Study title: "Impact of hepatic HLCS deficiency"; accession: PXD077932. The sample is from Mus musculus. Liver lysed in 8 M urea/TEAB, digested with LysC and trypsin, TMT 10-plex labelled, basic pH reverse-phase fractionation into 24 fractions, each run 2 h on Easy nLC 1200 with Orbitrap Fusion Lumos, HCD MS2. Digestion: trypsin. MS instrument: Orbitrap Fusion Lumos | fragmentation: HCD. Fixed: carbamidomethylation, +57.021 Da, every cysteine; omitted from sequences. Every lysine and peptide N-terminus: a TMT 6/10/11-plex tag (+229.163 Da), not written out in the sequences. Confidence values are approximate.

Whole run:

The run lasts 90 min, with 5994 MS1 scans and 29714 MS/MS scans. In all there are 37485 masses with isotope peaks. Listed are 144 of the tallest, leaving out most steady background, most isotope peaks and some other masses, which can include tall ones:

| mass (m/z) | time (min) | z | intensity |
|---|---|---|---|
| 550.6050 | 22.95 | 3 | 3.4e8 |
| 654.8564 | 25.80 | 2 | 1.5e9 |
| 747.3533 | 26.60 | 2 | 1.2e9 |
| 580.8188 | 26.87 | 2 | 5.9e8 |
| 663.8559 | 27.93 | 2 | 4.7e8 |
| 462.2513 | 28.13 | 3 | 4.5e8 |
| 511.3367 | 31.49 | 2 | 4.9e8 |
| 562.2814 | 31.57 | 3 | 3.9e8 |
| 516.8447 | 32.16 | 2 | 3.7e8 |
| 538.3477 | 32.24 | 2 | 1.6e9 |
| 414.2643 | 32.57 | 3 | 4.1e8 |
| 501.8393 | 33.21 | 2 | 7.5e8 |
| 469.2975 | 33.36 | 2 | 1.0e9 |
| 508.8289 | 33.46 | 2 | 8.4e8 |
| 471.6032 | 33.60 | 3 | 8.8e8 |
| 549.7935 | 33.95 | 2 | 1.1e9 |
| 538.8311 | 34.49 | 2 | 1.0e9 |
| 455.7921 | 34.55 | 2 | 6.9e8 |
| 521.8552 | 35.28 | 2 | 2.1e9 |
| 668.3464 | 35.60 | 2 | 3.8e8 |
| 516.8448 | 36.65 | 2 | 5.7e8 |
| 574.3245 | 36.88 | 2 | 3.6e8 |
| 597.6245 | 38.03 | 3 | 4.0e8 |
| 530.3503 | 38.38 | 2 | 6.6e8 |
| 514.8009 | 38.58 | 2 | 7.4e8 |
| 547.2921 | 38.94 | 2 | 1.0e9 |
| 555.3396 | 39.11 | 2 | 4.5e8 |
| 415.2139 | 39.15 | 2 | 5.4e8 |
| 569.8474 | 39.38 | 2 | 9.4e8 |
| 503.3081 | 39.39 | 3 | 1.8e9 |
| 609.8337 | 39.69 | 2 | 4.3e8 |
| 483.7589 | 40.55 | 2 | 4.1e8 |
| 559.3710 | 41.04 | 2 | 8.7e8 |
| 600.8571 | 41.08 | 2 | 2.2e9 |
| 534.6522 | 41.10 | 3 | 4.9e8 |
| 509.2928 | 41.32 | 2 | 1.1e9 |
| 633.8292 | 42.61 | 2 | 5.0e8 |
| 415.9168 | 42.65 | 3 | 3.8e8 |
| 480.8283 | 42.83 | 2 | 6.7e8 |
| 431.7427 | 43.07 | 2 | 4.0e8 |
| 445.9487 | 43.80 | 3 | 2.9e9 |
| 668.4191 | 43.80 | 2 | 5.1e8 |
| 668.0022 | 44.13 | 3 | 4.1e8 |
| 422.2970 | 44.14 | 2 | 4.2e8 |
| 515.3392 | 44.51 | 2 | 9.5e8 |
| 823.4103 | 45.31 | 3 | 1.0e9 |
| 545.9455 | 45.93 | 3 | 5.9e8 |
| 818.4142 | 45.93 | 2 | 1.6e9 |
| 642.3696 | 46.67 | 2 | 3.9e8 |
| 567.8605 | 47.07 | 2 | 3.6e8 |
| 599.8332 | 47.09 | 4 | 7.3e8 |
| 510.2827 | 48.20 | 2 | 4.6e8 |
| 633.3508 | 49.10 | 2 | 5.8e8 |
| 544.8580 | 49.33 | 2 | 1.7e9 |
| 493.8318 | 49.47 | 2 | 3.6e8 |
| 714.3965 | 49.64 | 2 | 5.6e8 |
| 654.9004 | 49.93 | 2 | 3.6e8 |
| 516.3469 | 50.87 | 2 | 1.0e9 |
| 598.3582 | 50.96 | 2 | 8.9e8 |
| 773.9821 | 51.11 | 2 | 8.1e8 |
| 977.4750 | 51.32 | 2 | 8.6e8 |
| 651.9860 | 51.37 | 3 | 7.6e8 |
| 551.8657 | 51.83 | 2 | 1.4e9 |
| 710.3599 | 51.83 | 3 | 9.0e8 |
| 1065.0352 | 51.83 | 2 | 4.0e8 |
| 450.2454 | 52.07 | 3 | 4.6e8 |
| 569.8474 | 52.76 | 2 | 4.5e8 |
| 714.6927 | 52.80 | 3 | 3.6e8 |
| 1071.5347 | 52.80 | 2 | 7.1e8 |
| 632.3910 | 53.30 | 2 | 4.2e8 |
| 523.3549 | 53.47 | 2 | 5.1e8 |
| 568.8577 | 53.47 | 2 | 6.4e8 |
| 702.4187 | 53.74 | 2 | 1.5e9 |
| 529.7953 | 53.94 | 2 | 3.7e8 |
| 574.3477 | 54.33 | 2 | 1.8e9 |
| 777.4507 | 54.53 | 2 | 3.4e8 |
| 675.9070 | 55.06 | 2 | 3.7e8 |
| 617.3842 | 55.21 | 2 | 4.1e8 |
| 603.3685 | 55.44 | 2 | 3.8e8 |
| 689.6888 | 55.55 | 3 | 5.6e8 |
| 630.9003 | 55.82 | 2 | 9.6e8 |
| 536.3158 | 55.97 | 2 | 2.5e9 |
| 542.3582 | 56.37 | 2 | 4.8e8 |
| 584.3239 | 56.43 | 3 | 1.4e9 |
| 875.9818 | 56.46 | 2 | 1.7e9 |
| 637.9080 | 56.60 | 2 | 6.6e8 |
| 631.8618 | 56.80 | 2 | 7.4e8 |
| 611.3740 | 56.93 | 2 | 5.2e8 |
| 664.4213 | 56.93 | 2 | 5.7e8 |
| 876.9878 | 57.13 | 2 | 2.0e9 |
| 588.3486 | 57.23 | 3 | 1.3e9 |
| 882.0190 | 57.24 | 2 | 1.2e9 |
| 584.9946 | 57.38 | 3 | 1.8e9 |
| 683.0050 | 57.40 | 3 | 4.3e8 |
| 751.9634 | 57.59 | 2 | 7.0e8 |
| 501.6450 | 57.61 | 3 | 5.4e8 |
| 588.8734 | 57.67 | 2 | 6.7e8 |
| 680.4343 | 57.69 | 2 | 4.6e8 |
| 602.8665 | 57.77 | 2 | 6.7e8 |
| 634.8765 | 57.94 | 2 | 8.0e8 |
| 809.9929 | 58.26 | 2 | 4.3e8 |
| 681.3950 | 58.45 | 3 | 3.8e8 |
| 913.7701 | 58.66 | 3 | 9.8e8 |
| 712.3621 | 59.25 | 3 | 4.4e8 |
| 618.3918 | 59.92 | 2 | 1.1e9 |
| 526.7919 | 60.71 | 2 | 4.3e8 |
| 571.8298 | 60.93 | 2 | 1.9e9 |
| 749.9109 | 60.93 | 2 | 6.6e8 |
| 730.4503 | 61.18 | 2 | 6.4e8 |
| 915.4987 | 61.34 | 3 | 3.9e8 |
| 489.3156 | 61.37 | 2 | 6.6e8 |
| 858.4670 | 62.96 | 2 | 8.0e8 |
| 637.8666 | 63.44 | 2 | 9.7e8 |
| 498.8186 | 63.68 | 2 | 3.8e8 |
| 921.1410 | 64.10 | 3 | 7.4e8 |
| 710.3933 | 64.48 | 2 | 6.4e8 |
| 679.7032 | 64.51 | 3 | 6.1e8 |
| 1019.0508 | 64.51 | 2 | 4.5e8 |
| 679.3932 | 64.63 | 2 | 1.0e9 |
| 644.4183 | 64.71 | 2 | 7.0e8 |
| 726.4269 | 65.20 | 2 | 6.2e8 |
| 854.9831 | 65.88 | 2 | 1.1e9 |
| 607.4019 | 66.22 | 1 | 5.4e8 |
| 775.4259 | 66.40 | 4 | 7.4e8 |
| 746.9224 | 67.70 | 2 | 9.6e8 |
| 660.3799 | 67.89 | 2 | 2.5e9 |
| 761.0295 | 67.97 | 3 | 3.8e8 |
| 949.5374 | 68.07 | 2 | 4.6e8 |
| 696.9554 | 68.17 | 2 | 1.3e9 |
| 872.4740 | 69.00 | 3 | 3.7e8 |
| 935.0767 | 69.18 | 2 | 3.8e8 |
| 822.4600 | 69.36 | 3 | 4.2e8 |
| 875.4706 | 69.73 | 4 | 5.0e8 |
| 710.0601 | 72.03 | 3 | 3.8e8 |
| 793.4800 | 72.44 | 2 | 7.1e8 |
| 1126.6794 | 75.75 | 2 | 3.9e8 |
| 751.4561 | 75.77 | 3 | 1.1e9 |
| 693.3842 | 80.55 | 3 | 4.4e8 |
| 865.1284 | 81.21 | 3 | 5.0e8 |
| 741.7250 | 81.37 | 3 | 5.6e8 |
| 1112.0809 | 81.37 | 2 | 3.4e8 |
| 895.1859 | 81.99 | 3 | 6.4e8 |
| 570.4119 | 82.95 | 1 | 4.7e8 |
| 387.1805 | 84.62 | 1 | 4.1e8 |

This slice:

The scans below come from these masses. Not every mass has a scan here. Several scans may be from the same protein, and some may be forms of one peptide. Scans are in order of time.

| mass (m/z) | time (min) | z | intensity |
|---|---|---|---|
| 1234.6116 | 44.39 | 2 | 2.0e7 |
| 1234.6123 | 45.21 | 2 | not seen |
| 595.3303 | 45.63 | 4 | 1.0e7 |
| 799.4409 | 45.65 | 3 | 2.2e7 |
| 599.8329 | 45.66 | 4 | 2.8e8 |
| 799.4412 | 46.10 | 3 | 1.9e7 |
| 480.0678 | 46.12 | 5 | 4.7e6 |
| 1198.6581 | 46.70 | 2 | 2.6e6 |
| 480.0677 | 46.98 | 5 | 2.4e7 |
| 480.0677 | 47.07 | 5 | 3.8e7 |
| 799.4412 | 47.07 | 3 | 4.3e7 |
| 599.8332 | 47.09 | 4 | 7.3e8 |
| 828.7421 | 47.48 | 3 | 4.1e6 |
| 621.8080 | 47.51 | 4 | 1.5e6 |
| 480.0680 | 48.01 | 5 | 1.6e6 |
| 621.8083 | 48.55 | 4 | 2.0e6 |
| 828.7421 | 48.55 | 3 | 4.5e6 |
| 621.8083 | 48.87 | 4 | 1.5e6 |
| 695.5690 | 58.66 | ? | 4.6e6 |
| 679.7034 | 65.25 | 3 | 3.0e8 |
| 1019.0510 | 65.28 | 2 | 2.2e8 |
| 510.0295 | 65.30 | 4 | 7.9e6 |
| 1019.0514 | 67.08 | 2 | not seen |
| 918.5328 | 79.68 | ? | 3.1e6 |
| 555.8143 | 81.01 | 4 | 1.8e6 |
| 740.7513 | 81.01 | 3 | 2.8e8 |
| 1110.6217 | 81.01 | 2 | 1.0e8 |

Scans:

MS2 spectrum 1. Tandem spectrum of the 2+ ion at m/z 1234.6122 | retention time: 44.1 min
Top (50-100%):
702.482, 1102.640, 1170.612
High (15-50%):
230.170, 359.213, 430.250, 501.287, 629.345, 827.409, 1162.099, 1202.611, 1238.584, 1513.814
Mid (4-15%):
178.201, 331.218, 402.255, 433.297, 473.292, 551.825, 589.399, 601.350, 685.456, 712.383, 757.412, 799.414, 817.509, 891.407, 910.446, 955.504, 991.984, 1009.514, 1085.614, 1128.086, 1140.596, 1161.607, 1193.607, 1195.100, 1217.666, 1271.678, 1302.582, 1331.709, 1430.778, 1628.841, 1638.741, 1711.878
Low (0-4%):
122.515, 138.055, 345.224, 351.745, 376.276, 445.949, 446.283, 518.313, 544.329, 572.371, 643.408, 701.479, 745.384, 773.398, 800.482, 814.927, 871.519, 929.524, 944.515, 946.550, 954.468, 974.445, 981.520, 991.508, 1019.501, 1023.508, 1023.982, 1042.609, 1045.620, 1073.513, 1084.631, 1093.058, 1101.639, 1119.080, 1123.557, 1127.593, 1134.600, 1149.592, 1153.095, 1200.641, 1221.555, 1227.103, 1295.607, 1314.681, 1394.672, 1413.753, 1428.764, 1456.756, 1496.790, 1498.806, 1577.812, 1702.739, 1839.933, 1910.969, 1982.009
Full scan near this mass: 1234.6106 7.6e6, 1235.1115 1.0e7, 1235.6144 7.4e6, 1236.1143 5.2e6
Top hit: EAAQM(+15.99)DM(+15.99)VNDGVEDLRGK (prob. 99%)
Annotated peaks:
230.170	whole tag
331.218	a1
359.213	b1
376.276	y1
402.255	a2
430.250	b2
433.297	y2
473.292	a3
501.287	b3
572.371	y3-NH3
589.399	y3
601.350	a4
629.345	b4
685.456	y4-NH3
702.482	y4
712.383	b5-CH4SO
800.482	y5-NH3
817.509	y5
827.409	b6-CH4SO
891.407	b6
929.524	y6-NH3
946.550	y6
974.445	b7-CH4SO
1045.620	y7
1073.513	b8-CH4SO
1084.631	y8-H2O
1085.614	y8-NH3
1102.640	y8
1200.641	y9-NH3
1202.611	parent-CH4SO++
1217.666	y9
1302.582	b10-CH4SO
1314.681	y10-NH3
1331.709	y10
1413.753	y11-NH3
1430.778	y11
1513.814	y12-CH4SO
1577.812	y12
1628.841	y13-CH4SO
1702.739	b14-CH4SO

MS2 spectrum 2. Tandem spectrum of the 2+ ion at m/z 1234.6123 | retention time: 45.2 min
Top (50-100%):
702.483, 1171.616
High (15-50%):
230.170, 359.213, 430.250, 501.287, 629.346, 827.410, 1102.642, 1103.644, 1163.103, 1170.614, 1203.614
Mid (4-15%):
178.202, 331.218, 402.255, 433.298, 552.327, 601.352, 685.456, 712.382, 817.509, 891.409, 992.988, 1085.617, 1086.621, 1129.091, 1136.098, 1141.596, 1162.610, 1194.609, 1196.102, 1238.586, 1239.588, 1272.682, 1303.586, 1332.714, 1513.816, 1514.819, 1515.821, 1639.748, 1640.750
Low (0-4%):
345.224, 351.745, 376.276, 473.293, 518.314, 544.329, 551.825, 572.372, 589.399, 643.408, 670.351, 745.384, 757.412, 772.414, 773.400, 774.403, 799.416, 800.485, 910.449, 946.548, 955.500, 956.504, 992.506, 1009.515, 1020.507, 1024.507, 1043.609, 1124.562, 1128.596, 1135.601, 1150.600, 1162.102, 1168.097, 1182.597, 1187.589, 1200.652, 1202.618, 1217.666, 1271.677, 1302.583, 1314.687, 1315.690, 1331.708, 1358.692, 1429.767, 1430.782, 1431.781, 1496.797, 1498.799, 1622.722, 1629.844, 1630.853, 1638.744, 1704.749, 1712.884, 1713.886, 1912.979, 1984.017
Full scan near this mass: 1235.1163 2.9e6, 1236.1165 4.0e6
Same precursor as scan 1. Shared peaks include that scan's y3, y4, y5, y6, y8, y9, y10 and y11.
Top hit: EAAQM(+15.99)DM(+15.99)VNDGVEDLRGK (prob. 99%)
Annotated peaks:
230.170	whole tag
331.218	a1
359.213	b1
376.276	y1
402.255	a2
430.250	b2
433.298	y2
473.293	a3
501.287	b3
572.372	y3-NH3
589.399	y3
601.352	a4
629.346	b4
685.456	y4-NH3
702.483	y4
712.382	b5-CH4SO
800.485	y5-NH3
817.509	y5
827.410	b6-CH4SO
891.409	b6
946.548	y6
1085.617	y8-NH3
1086.621	y8-NH3 iso1
1102.642	y8
1103.644	y8 iso1
1200.652	y9-NH3
1202.618	parent-CH4SO++
1217.666	y9
1302.583	b10-CH4SO
1314.687	y10-NH3
1315.690	y10-NH3 iso1
1331.708	y10
1332.714	y10 iso1
1430.782	y11
1513.816	y12-CH4SO
1514.819	y12-CH4SO iso1
1515.821	y12-CH4SO iso2

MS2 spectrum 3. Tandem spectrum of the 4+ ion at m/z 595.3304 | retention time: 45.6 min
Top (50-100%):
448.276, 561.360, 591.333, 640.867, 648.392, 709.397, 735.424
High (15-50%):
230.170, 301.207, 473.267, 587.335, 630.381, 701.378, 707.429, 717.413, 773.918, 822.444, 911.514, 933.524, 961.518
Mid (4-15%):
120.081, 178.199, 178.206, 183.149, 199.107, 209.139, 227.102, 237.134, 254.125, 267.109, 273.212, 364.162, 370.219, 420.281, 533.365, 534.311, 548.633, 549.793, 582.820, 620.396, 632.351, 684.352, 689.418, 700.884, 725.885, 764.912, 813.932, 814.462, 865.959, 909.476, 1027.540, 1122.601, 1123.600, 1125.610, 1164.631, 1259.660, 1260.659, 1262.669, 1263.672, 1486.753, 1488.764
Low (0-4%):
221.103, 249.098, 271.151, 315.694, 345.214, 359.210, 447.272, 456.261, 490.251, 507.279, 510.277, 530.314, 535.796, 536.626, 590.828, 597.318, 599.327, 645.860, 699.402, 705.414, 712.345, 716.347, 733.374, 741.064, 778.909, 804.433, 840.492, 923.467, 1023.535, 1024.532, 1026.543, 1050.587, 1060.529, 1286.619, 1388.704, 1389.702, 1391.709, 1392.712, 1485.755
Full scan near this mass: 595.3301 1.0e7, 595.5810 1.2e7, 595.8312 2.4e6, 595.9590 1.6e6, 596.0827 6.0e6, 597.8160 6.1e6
Top hit: AFLSSPEHVNRPINGN(-17.03)GK (prob. 65%); else AFLSSPEHVNRPIN(-17.03)GNGK (prob. 5%)
The site of the modification is ambiguous.
Annotated peaks for the first candidate:
120.081	immonium F
199.107	internal-PE-CO
209.139	internal-HV-CO
227.102	internal-PE
230.170	whole tag
237.134	internal-HV
249.098	internal-EH-H2O
267.109	internal-EH
271.151	internal-NR
273.212	a1
301.207	b1
364.162	internal-PEH
370.219	internal-VNR
420.281	a2
448.276	b2
456.261	y7++
473.267	y11+++
507.279	internal-HVNR
530.314	y3
533.365	a3
534.311	y8++
548.633	y13+++
549.793	b8++
561.360	b3
582.820	y9-NH3++
587.335	y4
590.828	parent-H2O++++
591.333	y9++
599.327	b9++
620.396	a4
630.381	b4-H2O
632.351	y10-NH3++
640.867	y10++
648.392	b4
684.352	y5-NH3
700.884	y11-NH3++
701.378	y5
707.429	a5
709.397	y11++
717.413	b5-H2O
725.885	b11-NH3++
733.374	internal-PEHVNR
735.424	b5
764.912	y12-H2O++
773.918	y12++
813.932	y13-NH3++
814.462	y6
822.444	y13++
865.959	y14++
909.476	y15++
911.514	y7
933.524	a7
961.518	b7
1050.587	y8-NH3
1164.631	y9-NH3

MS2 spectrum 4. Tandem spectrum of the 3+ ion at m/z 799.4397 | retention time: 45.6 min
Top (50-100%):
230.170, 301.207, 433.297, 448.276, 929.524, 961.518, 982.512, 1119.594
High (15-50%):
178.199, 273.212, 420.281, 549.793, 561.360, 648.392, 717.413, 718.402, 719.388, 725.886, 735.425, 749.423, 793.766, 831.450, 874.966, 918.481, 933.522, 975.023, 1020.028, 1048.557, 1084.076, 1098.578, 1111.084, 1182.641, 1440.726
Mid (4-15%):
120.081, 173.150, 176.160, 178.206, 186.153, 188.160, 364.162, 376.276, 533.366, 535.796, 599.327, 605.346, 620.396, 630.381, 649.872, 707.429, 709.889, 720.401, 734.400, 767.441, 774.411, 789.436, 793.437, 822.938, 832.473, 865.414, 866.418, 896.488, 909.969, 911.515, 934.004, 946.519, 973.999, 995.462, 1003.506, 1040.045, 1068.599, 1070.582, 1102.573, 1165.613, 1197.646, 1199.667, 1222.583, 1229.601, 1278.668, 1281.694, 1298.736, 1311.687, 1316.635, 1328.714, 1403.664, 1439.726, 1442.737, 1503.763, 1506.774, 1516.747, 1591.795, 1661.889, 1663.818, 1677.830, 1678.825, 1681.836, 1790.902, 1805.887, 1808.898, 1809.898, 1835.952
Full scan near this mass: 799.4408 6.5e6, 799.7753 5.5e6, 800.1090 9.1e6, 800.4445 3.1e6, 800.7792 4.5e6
Top hit: AFLSSPEHVNRPINGN(+0.98)GK (prob. 99%)
Annotated peaks:
120.081	immonium F
230.170	whole tag
273.212	a1
301.207	b1
364.162	internal-PEH
376.276	y1
420.281	a2
433.297	y2
448.276	b2
533.366	a3
549.793	b8++
561.360	b3
599.327	b9++
605.346	y4
620.396	a4
630.381	b4-H2O
648.392	b4
649.872	y10++
707.429	a5
709.889	y11-NH3++
717.413	b5-H2O
718.402	y11++
719.388	y5
725.886	b11-NH3++
734.400	b11++
735.425	b5
774.411	b12-NH3++
793.437	parent-H2O+++
793.766	parent-NH3+++
822.938	y13-NH3++
831.450	y13++
832.473	b6
874.966	y14++
896.488	b14++
909.969	y15-NH3++
918.481	y15++
929.524	y7
933.522	a7
961.518	b7
973.999	b16-NH3++
975.023	y16++
982.512	b16++
1040.045	y17-NH3++
1048.557	y17++
1068.599	y8-NH3
1070.582	a8
1098.578	b8
1182.641	y9-NH3
1197.646	b9
1199.667	y9
1298.736	y10
1311.687	b10
1661.889	y13
1835.952	y15

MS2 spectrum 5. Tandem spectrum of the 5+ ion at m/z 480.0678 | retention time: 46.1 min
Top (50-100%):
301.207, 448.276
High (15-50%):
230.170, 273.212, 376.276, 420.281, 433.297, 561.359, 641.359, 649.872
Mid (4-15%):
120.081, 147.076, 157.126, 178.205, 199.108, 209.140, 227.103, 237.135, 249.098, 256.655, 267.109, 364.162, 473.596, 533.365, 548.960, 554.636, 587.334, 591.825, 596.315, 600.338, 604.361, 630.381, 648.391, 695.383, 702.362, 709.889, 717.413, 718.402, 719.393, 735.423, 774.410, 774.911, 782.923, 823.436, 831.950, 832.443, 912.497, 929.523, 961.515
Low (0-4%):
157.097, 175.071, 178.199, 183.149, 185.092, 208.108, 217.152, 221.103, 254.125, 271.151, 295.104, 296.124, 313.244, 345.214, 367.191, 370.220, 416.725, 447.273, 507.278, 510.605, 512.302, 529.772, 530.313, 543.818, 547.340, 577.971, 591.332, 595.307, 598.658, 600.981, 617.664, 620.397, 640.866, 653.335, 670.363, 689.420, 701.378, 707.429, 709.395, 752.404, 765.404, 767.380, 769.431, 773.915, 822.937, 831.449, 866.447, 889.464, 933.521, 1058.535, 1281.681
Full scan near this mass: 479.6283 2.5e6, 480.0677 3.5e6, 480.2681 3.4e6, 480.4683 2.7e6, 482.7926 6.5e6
The same neutral mass as scan 4, in a different charge state. A modification may sit on another residue here, which would move the fragments between the two sites. Shared peaks include scan 4's b7, y1, y2, y5, y7, y10++, y11++ and y13++.
Top hit: AFLSSPEHVNRPIN(+0.98)GNGK (prob. 98%)
Annotated peaks:
120.081	immonium F
147.076	internal-SS-CO
157.097	internal-SP-CO
175.071	internal-SS
185.092	internal-SP
199.108	internal-PE-CO
209.140	internal-HV-CO
217.152	y2++
227.103	internal-PE
230.170	whole tag
237.135	internal-HV
249.098	internal-EH-H2O
267.109	internal-EH
271.151	internal-NR
273.212	a1
301.207	b1
364.162	internal-PEH
370.220	internal-VNR
376.276	y1
420.281	a2
433.297	y2
448.276	b2
507.278	internal-HVNR
530.313	y3-NH3
533.365	a3
547.340	y3
554.636	y13+++
561.359	b3
587.334	y4-NH3
591.825	y9-NH3++
600.338	y9++
604.361	y4
620.397	a4
630.381	b4-H2O
641.359	y10-NH3++
648.391	b4
649.872	y10++
702.362	y5-NH3
707.429	a5
709.889	y11-NH3++
717.413	b5-H2O
718.402	y11++
719.393	y5
735.423	b5
773.915	b12-H2O++
774.410	b12-NH3++
774.911	b12-NH3++ iso1
782.923	b12++
822.937	y13-NH3++
823.436	y13-NH3++ iso1
831.449	y13++
831.950	y13++ iso1
866.447	y14-NH3++
912.497	y7-NH3
929.523	y7
933.521	a7
961.515	b7

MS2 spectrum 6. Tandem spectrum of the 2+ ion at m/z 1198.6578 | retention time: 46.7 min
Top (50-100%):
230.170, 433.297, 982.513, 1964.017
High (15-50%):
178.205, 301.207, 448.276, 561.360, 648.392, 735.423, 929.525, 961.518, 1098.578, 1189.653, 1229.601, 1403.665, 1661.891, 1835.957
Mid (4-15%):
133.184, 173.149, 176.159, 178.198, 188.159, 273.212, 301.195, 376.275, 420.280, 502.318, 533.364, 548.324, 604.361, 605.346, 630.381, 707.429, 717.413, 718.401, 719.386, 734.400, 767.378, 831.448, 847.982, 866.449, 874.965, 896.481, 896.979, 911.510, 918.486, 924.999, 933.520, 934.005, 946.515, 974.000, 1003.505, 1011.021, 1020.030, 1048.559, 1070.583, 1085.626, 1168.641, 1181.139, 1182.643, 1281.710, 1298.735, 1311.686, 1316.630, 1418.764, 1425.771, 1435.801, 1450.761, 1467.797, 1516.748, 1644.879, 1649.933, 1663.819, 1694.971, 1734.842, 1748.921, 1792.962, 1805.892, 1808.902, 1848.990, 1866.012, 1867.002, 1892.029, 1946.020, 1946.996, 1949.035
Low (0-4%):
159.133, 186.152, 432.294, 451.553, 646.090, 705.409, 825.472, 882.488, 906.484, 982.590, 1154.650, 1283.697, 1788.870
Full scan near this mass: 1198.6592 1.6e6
Same neutral mass as scan 5, in a different charge state. A modification may sit on another residue here, which would move the fragments between the two sites. Shared peaks include that scan's b5, b7, y1, y2, y5, y7, y11++ and y13++.
Top hit: AFLSSPEHVNRPINGN(+0.98)GK (prob. 99%)
Annotated peaks:
230.170	whole tag
273.212	a1
301.207	b1
376.275	y1
420.280	a2
433.297	y2
448.276	b2
533.364	a3
548.324	y3
561.360	b3
605.346	y4
630.381	b4-H2O
648.392	b4
707.429	a5
717.413	b5-H2O
718.401	y11++
719.386	y5
734.400	b11++
735.423	b5
831.448	y13++
866.449	y14-NH3++
874.965	y14++
896.481	b14++
896.979	b14++ iso1
918.486	y15++
924.999	b15++
929.525	y7
933.520	a7
961.518	b7
974.000	b16-NH3++
982.513	b16++
1011.021	b17++
1048.559	y17++
1070.583	a8
1085.626	y8
1098.578	b8
1182.643	y9-NH3
1189.653	parent-H2O++
1281.710	y10-NH3
1283.697	a10
1298.735	y10
1311.686	b10
1418.764	y11-NH3
1435.801	y11
1450.761	b11-NH3
1467.797	b11
1644.879	y13-NH3
1661.891	y13
1748.921	y14
1835.957	y15
1848.990	b15
1946.020	b16-H2O
1946.996	b16-NH3
1949.035	y16
1964.017	b16

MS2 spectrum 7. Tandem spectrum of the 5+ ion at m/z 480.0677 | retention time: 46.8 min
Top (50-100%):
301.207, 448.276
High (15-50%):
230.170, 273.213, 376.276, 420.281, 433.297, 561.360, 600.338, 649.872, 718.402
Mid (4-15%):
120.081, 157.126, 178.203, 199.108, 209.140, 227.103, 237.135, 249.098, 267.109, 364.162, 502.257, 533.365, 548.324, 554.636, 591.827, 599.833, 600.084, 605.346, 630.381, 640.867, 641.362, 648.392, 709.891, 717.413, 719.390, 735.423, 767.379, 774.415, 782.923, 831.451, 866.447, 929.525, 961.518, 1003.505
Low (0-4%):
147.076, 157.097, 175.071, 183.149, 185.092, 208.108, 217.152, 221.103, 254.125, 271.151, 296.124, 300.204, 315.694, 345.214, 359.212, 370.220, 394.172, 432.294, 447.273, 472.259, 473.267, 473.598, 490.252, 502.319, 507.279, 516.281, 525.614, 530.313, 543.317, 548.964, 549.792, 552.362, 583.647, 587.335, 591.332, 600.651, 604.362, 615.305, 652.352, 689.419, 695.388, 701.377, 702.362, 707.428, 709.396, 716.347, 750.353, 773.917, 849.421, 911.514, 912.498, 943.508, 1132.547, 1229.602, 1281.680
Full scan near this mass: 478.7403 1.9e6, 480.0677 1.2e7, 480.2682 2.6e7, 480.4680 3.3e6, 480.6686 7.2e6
Same precursor as scan 5. A modification may sit on another residue here, which would move the fragments between the two sites. Shared peaks include that scan's y2++, y5, y7, y9++, y10++, y11++, y13++ and y13+++.
Top hit: AFLSSPEHVNRPINGN(+0.98)GK (prob. 98%)
Annotated peaks:
120.081	immonium F
147.076	internal-SS-CO
157.097	internal-SP-CO
175.071	internal-SS
185.092	internal-SP
199.108	internal-PE-CO
209.140	internal-HV-CO
217.152	y2++
227.103	internal-PE
230.170	whole tag
237.135	internal-HV
249.098	internal-EH-H2O
267.109	internal-EH
271.151	internal-NR
273.213	a1
301.207	b1
364.162	internal-PEH
370.220	internal-VNR
376.276	y1
420.281	a2
433.297	y2
448.276	b2
507.279	internal-HVNR
530.313	y3-H2O
533.365	a3
543.317	y8++
548.324	y3
549.792	b8++
554.636	y13+++
561.360	b3
583.647	y14+++
587.335	y4-H2O
591.827	y9-NH3++
599.833	parent++++
600.084	parent++++ iso1
600.338	y9++
605.346	y4
630.381	b4-H2O
641.362	y10-NH3++
648.392	b4
649.872	y10++
702.362	y5-NH3
707.428	a5
709.891	y11-NH3++
717.413	b5-H2O
718.402	y11++
719.390	y5
735.423	b5
773.917	b12-H2O++
774.415	b12-NH3++
782.923	b12++
831.451	y13++
866.447	y14-NH3++
912.498	y7-NH3
929.525	y7
943.508	b7-H2O
961.518	b7

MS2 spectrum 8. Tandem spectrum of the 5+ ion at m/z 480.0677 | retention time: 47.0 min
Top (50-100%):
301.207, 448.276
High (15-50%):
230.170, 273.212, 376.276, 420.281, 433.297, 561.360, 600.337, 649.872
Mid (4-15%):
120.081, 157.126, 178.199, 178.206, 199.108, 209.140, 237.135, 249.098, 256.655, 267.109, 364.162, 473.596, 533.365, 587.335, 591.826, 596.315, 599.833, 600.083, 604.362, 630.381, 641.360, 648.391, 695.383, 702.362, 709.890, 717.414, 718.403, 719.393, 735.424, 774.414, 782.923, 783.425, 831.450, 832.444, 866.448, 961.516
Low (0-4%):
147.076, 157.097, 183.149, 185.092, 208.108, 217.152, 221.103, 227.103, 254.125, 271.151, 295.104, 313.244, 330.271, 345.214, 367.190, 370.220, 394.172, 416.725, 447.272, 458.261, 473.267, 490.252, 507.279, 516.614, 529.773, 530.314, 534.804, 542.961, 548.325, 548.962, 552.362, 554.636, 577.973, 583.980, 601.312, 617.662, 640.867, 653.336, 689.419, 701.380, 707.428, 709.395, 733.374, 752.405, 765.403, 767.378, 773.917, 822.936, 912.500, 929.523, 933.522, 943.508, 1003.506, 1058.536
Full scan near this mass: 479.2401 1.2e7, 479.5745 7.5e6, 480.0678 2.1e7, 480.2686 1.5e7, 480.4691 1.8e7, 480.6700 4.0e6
The same precursor as scan 7 and at about the same time. A modification may sit on another residue here, which would move the fragments between the two sites. Recurring here: scan 7's y2++, y5, y7, y9++, y10++, y11++, y13++ and y13+++.
Top hit: AFLSSPEHVNRPIN(+0.98)GNGK (prob. 75%); else AFLSSPEHVNRPINGN(+0.98)GK (prob. 10%)
The site of the modification is ambiguous.
Annotated peaks for the first candidate:
120.081	immonium F
157.097	internal-SP-CO
185.092	internal-SP
199.108	internal-PE-CO
209.140	internal-HV-CO
217.152	y2++
227.103	internal-PE
230.170	whole tag
237.135	internal-HV
249.098	internal-EH-H2O
267.109	internal-EH
271.151	internal-NR
273.212	a1
301.207	b1
364.162	internal-PEH
370.220	internal-VNR
376.276	y1
420.281	a2
433.297	y2
448.276	b2
507.279	internal-HVNR
530.314	y3-NH3
533.365	a3
534.804	y8-NH3++
554.636	y13+++
561.360	b3
587.335	y4-NH3
591.826	y9-NH3++
599.833	parent++++
600.083	parent++++ iso1
600.337	y9++
604.362	y4
630.381	b4-H2O
641.360	y10-NH3++
648.391	b4
649.872	y10++
702.362	y5-NH3
707.428	a5
709.890	y11-NH3++
717.414	b5-H2O
718.403	y11++
719.393	y5
733.374	internal-PEHVNR
735.424	b5
773.917	b12-H2O++
774.414	b12-NH3++
782.923	b12++
783.425	b12++ iso1
822.936	y13-NH3++
831.450	y13++
866.448	y14-NH3++
912.500	y7-NH3
929.523	y7
933.522	a7
943.508	b7-H2O
961.516	b7

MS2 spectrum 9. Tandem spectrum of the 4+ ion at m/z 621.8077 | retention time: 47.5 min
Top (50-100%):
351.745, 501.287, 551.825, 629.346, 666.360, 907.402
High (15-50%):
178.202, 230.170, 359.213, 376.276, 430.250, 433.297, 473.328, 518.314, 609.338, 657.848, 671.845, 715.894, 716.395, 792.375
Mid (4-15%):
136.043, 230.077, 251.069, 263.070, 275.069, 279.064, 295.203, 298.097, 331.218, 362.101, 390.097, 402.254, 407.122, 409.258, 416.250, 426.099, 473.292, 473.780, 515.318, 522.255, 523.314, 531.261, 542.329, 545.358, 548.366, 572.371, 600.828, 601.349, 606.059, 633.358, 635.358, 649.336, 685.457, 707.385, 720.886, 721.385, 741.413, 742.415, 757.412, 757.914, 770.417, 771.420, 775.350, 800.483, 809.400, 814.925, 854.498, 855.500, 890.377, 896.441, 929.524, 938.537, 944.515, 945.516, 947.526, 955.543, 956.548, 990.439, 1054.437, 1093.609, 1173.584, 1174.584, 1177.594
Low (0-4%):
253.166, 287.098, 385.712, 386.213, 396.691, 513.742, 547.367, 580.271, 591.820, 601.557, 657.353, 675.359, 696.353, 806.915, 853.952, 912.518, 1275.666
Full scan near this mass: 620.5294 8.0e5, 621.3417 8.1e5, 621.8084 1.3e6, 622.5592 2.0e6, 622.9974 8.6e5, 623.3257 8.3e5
Relative to scan 2, this peptide measures about 15.99 Da heavier. Shared peaks include scan 2's b1, b2, b3, b4, y1 and y2. Shifted by that mass: that scan's b6 to 907.402.
Top hit: EAAQM(+31.99)DM(+15.99)VNDGVEDLRGK (prob. 90%)
Annotated peaks:
230.077	internal-ND
230.170	whole tag
251.069	internal-M(+31.99)D-CO
263.070	internal-DM(+15.99)
279.064	internal-M(+31.99)D
287.098	internal-NDG
295.203	y3++
331.218	a1
351.745	y4++
359.213	b1
376.276	y1
402.254	a2
407.122	internal-QM(+31.99)D
409.258	y5++
426.099	internal-M(+31.99)DM(+15.99)
430.250	b2
433.297	y2
473.292	a3
473.780	y6++
501.287	b3
523.314	y7++
551.825	y8++
572.371	y3-NH3
600.828	y9-NH3++
601.349	a4
609.338	y9++
629.346	b4
657.353	y10-H2O++
657.848	y10-NH3++
666.360	y10++
685.457	y4-NH3
707.385	y11-NH3++
715.894	y11++
716.395	y11++ iso1
775.350	b5-NH3
792.375	b5
800.483	y5-NH3
890.377	b6-NH3
907.402	b6
929.524	y6-NH3
990.439	b7-CH4SO
1054.437	b7

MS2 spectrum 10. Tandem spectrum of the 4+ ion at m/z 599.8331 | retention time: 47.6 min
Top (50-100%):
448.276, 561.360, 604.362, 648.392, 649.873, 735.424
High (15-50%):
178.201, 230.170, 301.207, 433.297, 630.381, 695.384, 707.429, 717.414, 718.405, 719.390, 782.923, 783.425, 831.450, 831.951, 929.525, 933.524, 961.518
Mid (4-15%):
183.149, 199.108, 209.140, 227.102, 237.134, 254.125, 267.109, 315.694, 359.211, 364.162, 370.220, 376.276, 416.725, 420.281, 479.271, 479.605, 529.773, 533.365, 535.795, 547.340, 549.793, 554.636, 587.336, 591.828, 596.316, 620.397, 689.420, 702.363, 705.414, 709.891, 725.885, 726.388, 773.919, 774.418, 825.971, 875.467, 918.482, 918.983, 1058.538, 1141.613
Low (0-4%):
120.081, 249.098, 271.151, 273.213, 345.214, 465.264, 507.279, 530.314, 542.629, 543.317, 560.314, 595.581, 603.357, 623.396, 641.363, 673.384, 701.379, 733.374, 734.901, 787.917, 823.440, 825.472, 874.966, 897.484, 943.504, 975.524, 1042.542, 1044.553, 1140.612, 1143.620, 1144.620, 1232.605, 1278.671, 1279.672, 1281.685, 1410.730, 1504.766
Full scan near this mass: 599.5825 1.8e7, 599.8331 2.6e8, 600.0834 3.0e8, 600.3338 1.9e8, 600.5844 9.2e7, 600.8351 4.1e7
The same neutral mass as scan 5, at another charge. Recurring here: that scan's y3, y4, y5, y7, y10++, y11++, y13++ and y13+++.
Top hit: AFLSSPEHVNRPIN(+0.98)GNGK (prob. 99%)
Annotated peaks:
120.081	immonium F
199.108	internal-PE-CO
209.140	internal-HV-CO
227.102	internal-PE
230.170	whole tag
237.134	internal-HV
249.098	internal-EH-H2O
267.109	internal-EH
271.151	internal-NR
273.213	a1
301.207	b1
364.162	internal-PEH
370.220	internal-VNR
376.276	y1
420.281	a2
433.297	y2
448.276	b2
465.264	y7++
479.271	y11+++
479.605	y11+++ iso1
507.279	internal-HVNR
530.314	y3-NH3
533.365	a3
543.317	y8++
547.340	y3
549.793	b8++
554.636	y13+++
561.360	b3
587.336	y4-NH3
591.828	y9-NH3++
595.581	parent-NH3++++
604.362	y4
620.397	a4
630.381	b4-H2O
641.363	y10-NH3++
648.392	b4
649.873	y10++
702.363	y5-NH3
707.429	a5
709.891	y11-NH3++
717.414	b5-H2O
718.405	y11++
719.390	y5
725.885	b11-NH3++
726.388	b11-NH3++ iso1
733.374	internal-PEHVNR
735.424	b5
773.919	b12-H2O++
774.418	b12-NH3++
782.923	b12++
783.425	b12++ iso1
831.450	y13++
831.951	y13++ iso1
874.966	y14++
875.467	y14++ iso1
918.482	y15++
918.983	y15++ iso1
929.525	y7
933.524	a7
943.504	b7-H2O
961.518	b7

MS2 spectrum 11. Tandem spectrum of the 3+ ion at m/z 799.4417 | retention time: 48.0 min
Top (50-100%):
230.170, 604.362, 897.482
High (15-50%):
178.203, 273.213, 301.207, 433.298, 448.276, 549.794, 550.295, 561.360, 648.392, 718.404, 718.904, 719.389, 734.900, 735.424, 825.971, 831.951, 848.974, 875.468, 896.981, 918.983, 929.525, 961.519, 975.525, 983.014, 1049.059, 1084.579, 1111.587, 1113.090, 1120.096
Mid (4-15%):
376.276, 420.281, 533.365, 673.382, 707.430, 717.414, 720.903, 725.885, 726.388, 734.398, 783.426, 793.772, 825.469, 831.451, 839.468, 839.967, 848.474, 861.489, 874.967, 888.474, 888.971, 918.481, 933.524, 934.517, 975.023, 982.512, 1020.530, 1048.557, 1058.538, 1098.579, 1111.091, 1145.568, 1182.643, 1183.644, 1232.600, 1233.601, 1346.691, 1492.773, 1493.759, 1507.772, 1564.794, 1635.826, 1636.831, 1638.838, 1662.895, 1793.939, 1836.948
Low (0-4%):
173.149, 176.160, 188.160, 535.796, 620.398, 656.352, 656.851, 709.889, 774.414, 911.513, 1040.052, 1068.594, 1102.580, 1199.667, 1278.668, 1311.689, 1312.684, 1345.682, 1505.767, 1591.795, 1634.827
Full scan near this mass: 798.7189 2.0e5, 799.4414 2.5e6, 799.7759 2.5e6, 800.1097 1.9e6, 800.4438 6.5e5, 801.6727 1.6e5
The same neutral mass as scan 10, in a different charge state and at about the same time. Recurring here: scan 10's y2, y4, y5, y7, y11++, y13++, y14++ and y15++.
Top hit: AFLSSPEHVNRPIN(+0.98)GNGK (prob. 99%)
Annotated peaks:
230.170	whole tag
273.213	a1
301.207	b1
376.276	y1
420.281	a2
433.298	y2
448.276	b2
533.365	a3
549.794	b8++
550.295	b8++ iso1
561.360	b3
604.362	y4
620.398	a4
648.392	b4
656.352	b10++
656.851	b10++ iso1
707.430	a5
709.889	y11-NH3++
717.414	b5-H2O
718.404	y11++
718.904	y11++ iso1
719.389	y5
725.885	b11-NH3++
734.398	b11++
735.424	b5
774.414	b12-NH3++
793.772	parent-NH3+++
831.451	y13++
839.468	b13++
839.967	b13++ iso1
874.967	y14++
888.474	b14-NH3++
888.971	b14-NH3++ iso1
896.981	b14++
918.481	y15++
929.525	y7
933.524	a7
961.519	b7
975.023	y16++
982.512	b16++
1040.052	y17-NH3++
1048.557	y17++
1068.594	y8-NH3
1098.579	b8
1182.643	y9-NH3
1183.644	y9-NH3 iso1
1199.667	y9
1311.689	b10
1312.684	b10 iso1

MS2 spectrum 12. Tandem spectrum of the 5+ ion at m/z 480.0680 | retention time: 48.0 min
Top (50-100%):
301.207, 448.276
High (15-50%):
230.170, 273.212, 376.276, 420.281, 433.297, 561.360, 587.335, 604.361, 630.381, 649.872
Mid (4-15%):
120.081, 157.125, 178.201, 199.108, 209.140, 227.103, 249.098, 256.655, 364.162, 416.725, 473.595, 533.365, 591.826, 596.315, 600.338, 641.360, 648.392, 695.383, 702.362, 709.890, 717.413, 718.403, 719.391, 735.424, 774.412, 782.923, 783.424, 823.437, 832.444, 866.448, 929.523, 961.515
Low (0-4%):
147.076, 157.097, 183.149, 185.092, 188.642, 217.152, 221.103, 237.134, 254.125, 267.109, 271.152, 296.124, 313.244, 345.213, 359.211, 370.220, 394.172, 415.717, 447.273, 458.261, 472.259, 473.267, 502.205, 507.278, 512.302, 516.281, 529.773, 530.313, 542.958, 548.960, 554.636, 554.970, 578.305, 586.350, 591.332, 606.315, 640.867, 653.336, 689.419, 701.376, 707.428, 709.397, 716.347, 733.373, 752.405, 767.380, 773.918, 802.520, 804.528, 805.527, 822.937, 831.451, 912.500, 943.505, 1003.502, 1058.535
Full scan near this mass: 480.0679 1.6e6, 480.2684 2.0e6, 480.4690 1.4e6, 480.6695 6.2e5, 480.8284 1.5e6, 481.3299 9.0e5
The same neutral mass as scan 10, in a different charge state and at about the same time. The peaks in common include that scan's y2, y4, y5, y7, y10++, y11++, y13++ and y13+++.
Top hit: AFLSSPEHVNRPIN(+0.98)GNGK (prob. 98%)
Annotated peaks:
120.081	immonium F
157.097	internal-SP-CO
185.092	internal-SP
188.642	y1++
199.108	internal-PE-CO
209.140	internal-HV-CO
217.152	y2++
227.103	internal-PE
230.170	whole tag
237.134	internal-HV
249.098	internal-EH-H2O
267.109	internal-EH
271.152	internal-NR
273.212	a1
301.207	b1
364.162	internal-PEH
370.220	internal-VNR
376.276	y1
420.281	a2
433.297	y2
448.276	b2
507.278	internal-HVNR
530.313	y3-NH3
533.365	a3
554.636	y13+++
554.970	y13+++ iso1
561.360	b3
586.350	y4-H2O
587.335	y4-NH3
591.826	y9-NH3++
600.338	y9++
604.361	y4
630.381	b4-H2O
641.360	y10-NH3++
648.392	b4
649.872	y10++
702.362	y5-NH3
707.428	a5
709.890	y11-NH3++
717.413	b5-H2O
718.403	y11++
719.391	y5
733.373	internal-PEHVNR
735.424	b5
773.918	b12-H2O++
774.412	b12-NH3++
782.923	b12++
783.424	b12++ iso1
822.937	y13-NH3++
823.437	y13-NH3++ iso1
831.451	y13++
866.448	y14-NH3++
912.500	y7-NH3
929.523	y7
943.505	b7-H2O
961.515	b7

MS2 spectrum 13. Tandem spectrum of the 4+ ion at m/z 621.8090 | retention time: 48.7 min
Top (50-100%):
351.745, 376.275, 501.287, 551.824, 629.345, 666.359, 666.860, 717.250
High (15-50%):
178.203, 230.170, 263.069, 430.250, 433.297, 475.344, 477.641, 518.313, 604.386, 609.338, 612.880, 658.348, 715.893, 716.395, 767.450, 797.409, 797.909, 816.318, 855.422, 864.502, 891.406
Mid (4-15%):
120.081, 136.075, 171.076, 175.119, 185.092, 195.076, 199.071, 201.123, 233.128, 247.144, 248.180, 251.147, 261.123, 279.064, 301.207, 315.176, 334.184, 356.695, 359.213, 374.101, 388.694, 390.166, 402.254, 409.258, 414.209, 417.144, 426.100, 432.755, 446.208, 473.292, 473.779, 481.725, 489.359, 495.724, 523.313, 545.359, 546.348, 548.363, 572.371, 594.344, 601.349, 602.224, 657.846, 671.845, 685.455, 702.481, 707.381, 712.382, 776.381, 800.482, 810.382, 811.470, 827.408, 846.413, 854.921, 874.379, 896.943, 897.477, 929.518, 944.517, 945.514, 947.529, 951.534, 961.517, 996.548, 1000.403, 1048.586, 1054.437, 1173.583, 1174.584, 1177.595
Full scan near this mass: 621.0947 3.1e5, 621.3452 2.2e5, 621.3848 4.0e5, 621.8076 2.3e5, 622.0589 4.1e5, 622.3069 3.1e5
Same precursor as scan 9. A modification may sit on another residue here, which would move the fragments between the two sites. Recurring here: that scan's y4++, y5++, y6++, y7++, y8++, y9++, y10++ and y11++.
Top hit: EAAQM(+15.99)DM(+31.99)VNDGVEDLRGK (prob. 90%)
Annotated peaks:
230.170	whole tag
263.069	internal-M(+15.99)D
279.064	internal-DM(+31.99)
351.745	y4++
359.213	b1
376.275	y1
402.254	a2
409.258	y5++
426.100	internal-M(+15.99)DM(+31.99)
430.250	b2
433.297	y2
473.292	a3
473.779	y6++
501.287	b3
523.313	y7++
551.824	y8++
572.371	y3-NH3
601.349	a4
609.338	y9++
629.345	b4
657.846	y10-NH3++
666.359	y10++
666.860	y10++ iso1
685.455	y4-NH3
702.481	y4
707.381	y11-NH3++
712.382	b5-CH4SO
715.893	y11++
716.395	y11++ iso1
776.381	b5
797.409	y12++
797.909	y12++ iso1
800.482	y5-NH3
827.408	b6-CH4SO
846.413	y13-NH3++
854.921	y13++
855.422	y13++ iso1
874.379	b6-NH3
891.406	b6
929.518	y6-NH3
1054.437	b7

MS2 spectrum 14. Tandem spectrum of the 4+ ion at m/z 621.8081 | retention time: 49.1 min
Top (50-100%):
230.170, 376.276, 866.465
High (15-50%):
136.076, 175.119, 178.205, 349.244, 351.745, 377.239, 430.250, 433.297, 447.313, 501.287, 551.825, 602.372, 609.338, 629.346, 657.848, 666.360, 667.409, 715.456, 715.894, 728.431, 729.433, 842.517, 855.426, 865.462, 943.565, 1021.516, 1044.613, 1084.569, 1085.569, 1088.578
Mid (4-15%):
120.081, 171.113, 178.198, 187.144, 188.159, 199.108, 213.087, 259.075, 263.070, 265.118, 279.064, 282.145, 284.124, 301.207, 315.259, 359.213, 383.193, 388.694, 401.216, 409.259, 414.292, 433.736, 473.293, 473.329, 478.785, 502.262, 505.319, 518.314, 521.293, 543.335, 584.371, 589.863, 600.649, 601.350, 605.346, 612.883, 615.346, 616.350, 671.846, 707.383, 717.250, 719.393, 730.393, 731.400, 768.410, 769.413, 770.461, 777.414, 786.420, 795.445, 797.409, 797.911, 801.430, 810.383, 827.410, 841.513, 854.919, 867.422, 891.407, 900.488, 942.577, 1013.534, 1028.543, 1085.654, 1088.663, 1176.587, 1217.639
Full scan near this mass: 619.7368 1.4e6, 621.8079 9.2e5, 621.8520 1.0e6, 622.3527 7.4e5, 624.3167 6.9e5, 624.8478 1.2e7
Same precursor as scan 9, but 2 min later. A modification may sit on another residue here, which would move the fragments between the two sites. Recurring here: that scan's y1, y2, y4++, y5++, y8++, y9++, y10++ and y11++.
Top hit: EAAQM(+15.99)DM(+31.99)VNDGVEDLRGK (prob. 90%)
Annotated peaks:
230.170	whole tag
351.745	y4++
359.213	b1
376.276	y1
409.259	y5++
430.250	b2
433.297	y2
473.293	a3
501.287	b3
551.825	y8++
601.350	a4
609.338	y9++
629.346	b4
657.848	y10-NH3++
666.360	y10++
707.383	y11-NH3++
715.894	y11++
797.409	y12++
797.911	y12++ iso1
827.410	b6-CH4SO
854.919	y13++
891.407	b6

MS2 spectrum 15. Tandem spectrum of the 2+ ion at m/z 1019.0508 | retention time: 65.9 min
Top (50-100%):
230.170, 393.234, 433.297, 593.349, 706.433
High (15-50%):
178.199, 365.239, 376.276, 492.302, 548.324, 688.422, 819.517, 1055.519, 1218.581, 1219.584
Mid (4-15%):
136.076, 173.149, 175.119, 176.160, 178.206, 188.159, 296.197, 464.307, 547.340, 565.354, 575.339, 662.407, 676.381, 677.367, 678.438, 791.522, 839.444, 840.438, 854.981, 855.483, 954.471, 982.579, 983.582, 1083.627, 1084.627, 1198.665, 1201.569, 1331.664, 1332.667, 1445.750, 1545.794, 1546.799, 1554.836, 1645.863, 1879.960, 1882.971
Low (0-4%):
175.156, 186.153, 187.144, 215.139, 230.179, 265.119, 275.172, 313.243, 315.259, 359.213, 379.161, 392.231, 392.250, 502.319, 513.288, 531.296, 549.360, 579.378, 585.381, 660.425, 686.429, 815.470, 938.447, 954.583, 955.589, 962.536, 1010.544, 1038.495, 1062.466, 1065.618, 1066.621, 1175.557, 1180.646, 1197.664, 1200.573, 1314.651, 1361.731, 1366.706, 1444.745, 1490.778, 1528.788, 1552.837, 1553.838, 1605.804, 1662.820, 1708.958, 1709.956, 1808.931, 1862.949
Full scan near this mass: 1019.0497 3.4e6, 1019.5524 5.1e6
Top hit: YVTLIYTNYEN(+0.98)GK (prob. 95%)
Annotated peaks:
136.076	immonium Y
187.144	internal-TL-CO
215.139	internal-TL
230.170	whole tag
265.119	internal-YT
365.239	a1
376.276	y1
379.161	internal-YTN
393.234	b1
433.297	y2
464.307	a2
492.302	b2
531.296	y3-NH3
548.324	y3
565.354	a3
575.339	b3-H2O
593.349	b3
677.367	y4
678.438	a4
688.422	b4-H2O
706.433	b4
791.522	a5
819.517	b5
954.471	y6
954.583	a6
982.579	b6
983.582	b6 iso1
1010.544	parent-NH3++
1038.495	y7-NH3
1055.519	y7
1065.618	b7-H2O
1066.621	b7-H2O iso1
1083.627	b7
1084.627	b7 iso1
1180.646	b8-NH3
1197.664	b8
1200.573	y8-H2O
1218.581	y8
1219.584	y8 iso1
1314.651	y9-NH3
1331.664	y9
1332.667	y9 iso1
1444.745	y10
1545.794	y11

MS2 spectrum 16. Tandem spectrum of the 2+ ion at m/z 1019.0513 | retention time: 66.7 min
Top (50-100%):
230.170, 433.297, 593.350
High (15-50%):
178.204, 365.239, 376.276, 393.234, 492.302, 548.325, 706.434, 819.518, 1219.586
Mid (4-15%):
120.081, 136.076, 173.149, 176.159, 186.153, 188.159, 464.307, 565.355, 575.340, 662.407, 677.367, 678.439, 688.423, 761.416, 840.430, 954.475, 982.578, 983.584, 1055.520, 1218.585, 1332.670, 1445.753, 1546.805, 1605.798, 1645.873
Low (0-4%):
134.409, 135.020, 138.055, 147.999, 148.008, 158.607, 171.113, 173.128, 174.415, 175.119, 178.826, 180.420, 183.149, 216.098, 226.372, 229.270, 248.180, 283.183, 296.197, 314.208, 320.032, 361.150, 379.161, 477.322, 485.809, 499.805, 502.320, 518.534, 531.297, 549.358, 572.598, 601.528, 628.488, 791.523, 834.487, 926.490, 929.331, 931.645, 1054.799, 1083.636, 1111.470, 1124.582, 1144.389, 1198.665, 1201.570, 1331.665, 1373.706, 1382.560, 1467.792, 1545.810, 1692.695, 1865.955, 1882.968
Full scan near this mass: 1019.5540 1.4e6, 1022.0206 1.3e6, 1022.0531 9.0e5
Same precursor as scan 15. Shared peaks include scan 15's y2, y3, y4, y6, y7, y8, y9 and y11.
Top hit: YVTLIYTNYEN(+0.98)GK (prob. 99%)
Annotated peaks:
136.076	immonium Y
216.098	internal-TN
230.170	whole tag
296.197	internal-VTL-H2O
314.208	internal-VTL
361.150	internal-YTN-H2O
365.239	a1
376.276	y1
379.161	internal-YTN
393.234	b1
433.297	y2
464.307	a2
492.302	b2
531.297	y3-NH3
548.325	y3
565.355	a3
575.340	b3-H2O
593.350	b3
677.367	y4
678.439	a4
688.423	b4-H2O
706.434	b4
791.523	a5
819.518	b5
840.430	y5
954.475	y6
982.578	b6
983.584	b6 iso1
1055.520	y7
1083.636	b7
1218.585	y8
1219.586	y8 iso1
1331.665	y9
1545.810	y11

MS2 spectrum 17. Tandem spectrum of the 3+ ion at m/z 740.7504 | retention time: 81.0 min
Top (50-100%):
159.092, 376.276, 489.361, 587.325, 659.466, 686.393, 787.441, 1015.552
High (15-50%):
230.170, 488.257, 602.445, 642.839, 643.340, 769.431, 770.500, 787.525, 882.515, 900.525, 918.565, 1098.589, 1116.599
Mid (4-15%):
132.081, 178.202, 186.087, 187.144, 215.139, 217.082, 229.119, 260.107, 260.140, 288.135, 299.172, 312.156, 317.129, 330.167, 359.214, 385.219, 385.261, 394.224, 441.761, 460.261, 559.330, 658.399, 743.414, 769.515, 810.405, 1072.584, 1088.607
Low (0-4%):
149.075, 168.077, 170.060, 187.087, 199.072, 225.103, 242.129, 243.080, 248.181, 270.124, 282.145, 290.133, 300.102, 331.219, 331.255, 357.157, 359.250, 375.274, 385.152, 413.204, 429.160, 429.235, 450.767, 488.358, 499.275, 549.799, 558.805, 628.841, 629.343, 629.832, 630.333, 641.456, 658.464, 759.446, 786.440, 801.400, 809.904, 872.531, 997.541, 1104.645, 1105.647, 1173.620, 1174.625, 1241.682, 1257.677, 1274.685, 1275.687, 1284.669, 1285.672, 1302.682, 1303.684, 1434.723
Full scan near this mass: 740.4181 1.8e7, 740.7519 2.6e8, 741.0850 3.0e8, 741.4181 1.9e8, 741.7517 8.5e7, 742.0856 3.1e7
Top hit: EEVVTIDTWMQGLLK (prob. 99%)
Annotated peaks:
159.092	immonium W
186.087	internal-QG
187.144	internal-TI-CO
199.072	internal-DT-H2O
215.139	internal-TI
217.082	internal-DT
229.119	internal-EV
230.170	whole tag
260.107	internal-MQ
260.140	internal-TW-CO
270.124	internal-TW-H2O
288.135	internal-TW
299.172	internal-QGL
312.156	internal-TID-H2O
317.129	internal-MQG
330.167	internal-TID
331.219	a1
359.214	b1
359.250	y1-NH3
376.276	y1
429.235	internal-EVVT
460.261	a2
488.257	b2
489.361	y2
559.330	a3
587.325	b3
602.445	y3
641.456	y4-H2O
658.399	a4
659.466	y4
686.393	b4
759.446	a5
769.431	b5-H2O
770.500	y5-NH3
787.441	b5
787.525	y5
872.531	a6
882.515	b6-H2O
900.525	b6
918.565	y6
997.541	b7-H2O
1015.552	b7
1088.607	a8
1098.589	b8-H2O
1104.645	y7
1105.647	y7 iso1
1116.599	b8
1274.685	a9
1275.687	a9 iso1
1284.669	b9-H2O
1285.672	b9-H2O iso1
1302.682	b9
1303.684	y9-NH3

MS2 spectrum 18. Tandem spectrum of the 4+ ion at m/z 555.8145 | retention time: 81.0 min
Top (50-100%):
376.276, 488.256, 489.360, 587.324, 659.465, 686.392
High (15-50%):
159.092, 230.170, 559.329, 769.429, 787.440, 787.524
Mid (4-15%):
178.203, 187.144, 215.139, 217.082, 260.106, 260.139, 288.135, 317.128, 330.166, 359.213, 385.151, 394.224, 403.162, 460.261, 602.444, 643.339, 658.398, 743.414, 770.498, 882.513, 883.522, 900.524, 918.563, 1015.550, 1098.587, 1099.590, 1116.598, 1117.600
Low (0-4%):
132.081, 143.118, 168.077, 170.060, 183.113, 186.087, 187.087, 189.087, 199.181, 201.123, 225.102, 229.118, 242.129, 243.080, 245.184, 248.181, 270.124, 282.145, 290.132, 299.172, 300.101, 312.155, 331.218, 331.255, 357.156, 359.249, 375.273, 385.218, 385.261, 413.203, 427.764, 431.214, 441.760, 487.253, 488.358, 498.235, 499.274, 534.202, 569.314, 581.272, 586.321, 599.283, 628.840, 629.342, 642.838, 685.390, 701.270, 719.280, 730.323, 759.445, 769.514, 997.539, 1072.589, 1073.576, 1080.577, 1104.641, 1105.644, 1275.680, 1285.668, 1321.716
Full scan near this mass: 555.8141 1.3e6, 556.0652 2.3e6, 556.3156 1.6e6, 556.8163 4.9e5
Same neutral mass as scan 17, in a different charge state and at about the same time. Recurring here: that scan's b8, y1, y2, y3, y4, y5, y6 and y7.
Top hit: EEVVTIDTWMQGLLK (prob. 99%)
Annotated peaks:
159.092	immonium W
183.113	internal-VT-H2O
186.087	internal-QG
187.144	internal-TI-CO
189.087	internal-DT-CO
201.123	internal-VT
215.139	internal-TI
217.082	internal-DT
229.118	internal-EV
230.170	whole tag
245.184	y2++
260.106	internal-MQ
260.139	internal-TW-CO
270.124	internal-TW-H2O
288.135	internal-TW
299.172	internal-QGL
312.155	internal-TID-H2O
317.128	internal-MQG
330.166	internal-TID
331.218	a1
359.213	b1
359.249	y1-NH3
376.276	y1
385.151	internal-DTW-H2O
403.162	internal-DTW
431.214	internal-TIDT
460.261	a2
488.256	b2
489.360	y2
534.202	internal-DTWM
559.329	a3
569.314	b3-H2O
587.324	b3
602.444	y3
658.398	a4
659.465	y4
686.392	b4
759.445	a5
769.429	b5-H2O
770.498	y5-NH3
787.440	b5
787.524	y5
882.513	b6-H2O
900.524	b6
918.563	y6
997.539	b7-H2O
1015.550	b7
1098.587	b8-H2O
1099.590	b8-H2O iso1
1104.641	y7
1105.644	y7 iso1
1116.598	b8
1117.600	b8 iso1

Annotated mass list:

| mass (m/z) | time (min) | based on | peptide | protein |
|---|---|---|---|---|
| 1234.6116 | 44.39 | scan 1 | EAAQM(+15.99)DM(+15.99)VNDGVEDLRGK | Gstp1 |
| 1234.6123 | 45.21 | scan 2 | EAAQM(+15.99)DM(+15.99)VNDGVEDLRGK | Gstp1 |
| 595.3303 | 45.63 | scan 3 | AFLSSPEHVNRPINGN(-17.03)GK (uncertain) | Gstp1 (or a close relative), if the peptide is right |
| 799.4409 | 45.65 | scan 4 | AFLSSPEHVNRPINGN(+0.98)GK | Gstp1 (or a close relative) |
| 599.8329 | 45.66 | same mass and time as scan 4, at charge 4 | AFLSSPEHVNRPINGN(+0.98)GK | Gstp1 (or a close relative) |
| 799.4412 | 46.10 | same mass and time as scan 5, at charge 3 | AFLSSPEHVNRPIN(+0.98)GNGK | Gstp1 (or a close relative) |
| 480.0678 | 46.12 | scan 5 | AFLSSPEHVNRPIN(+0.98)GNGK | Gstp1 (or a close relative) |
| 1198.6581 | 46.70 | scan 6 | AFLSSPEHVNRPINGN(+0.98)GK | Gstp1 (or a close relative) |
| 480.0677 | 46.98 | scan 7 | AFLSSPEHVNRPINGN(+0.98)GK | Gstp1 (or a close relative) |
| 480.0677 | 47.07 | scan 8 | AFLSSPEHVNRPIN(+0.98)GNGK (site uncertain) | Gstp1 (or a close relative) |
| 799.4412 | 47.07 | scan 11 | AFLSSPEHVNRPIN(+0.98)GNGK | Gstp1 (or a close relative) |
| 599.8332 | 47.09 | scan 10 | AFLSSPEHVNRPIN(+0.98)GNGK | Gstp1 (or a close relative) |
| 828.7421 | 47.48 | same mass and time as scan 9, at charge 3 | EAAQM(+31.99)DM(+15.99)VNDGVEDLRGK | Gstp1 |
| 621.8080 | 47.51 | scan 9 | EAAQM(+31.99)DM(+15.99)VNDGVEDLRGK | Gstp1 |
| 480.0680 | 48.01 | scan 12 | AFLSSPEHVNRPIN(+0.98)GNGK | Gstp1 (or a close relative) |
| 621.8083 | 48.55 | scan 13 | EAAQM(+15.99)DM(+31.99)VNDGVEDLRGK | Gstp1 |
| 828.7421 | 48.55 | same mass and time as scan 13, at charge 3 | EAAQM(+15.99)DM(+31.99)VNDGVEDLRGK | Gstp1 |
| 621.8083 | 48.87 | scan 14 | EAAQM(+15.99)DM(+31.99)VNDGVEDLRGK | Gstp1 |
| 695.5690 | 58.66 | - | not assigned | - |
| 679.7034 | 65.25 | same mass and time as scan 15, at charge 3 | YVTLIYTNYEN(+0.98)GK | Gstp1 |
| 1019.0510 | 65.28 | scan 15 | YVTLIYTNYEN(+0.98)GK | Gstp1 |
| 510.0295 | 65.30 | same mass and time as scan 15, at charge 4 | YVTLIYTNYEN(+0.98)GK | Gstp1 |
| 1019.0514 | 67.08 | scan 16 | YVTLIYTNYEN(+0.98)GK | Gstp1 |
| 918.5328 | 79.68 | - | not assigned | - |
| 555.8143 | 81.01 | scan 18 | EEVVTIDTWMQGLLK | Gstp1 (or a close relative) |
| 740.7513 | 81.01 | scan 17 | EEVVTIDTWMQGLLK | Gstp1 (or a close relative) |
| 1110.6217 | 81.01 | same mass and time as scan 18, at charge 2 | EEVVTIDTWMQGLLK | Gstp1 (or a close relative) |

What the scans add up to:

- Scans 1, 2, 4, 5, 6, 7, 8, 9, 10, 11, 12, 13, 14, 15, 16, 17 and 18: 4 peptides of Glutathione S-transferase P 1 (Gstp1, P19157). These scans cover residues 31-45, 86-116 and 192-209 of its 210 residues. 2 of the peptides could also come from a close relative. Scan 3 may belong here too.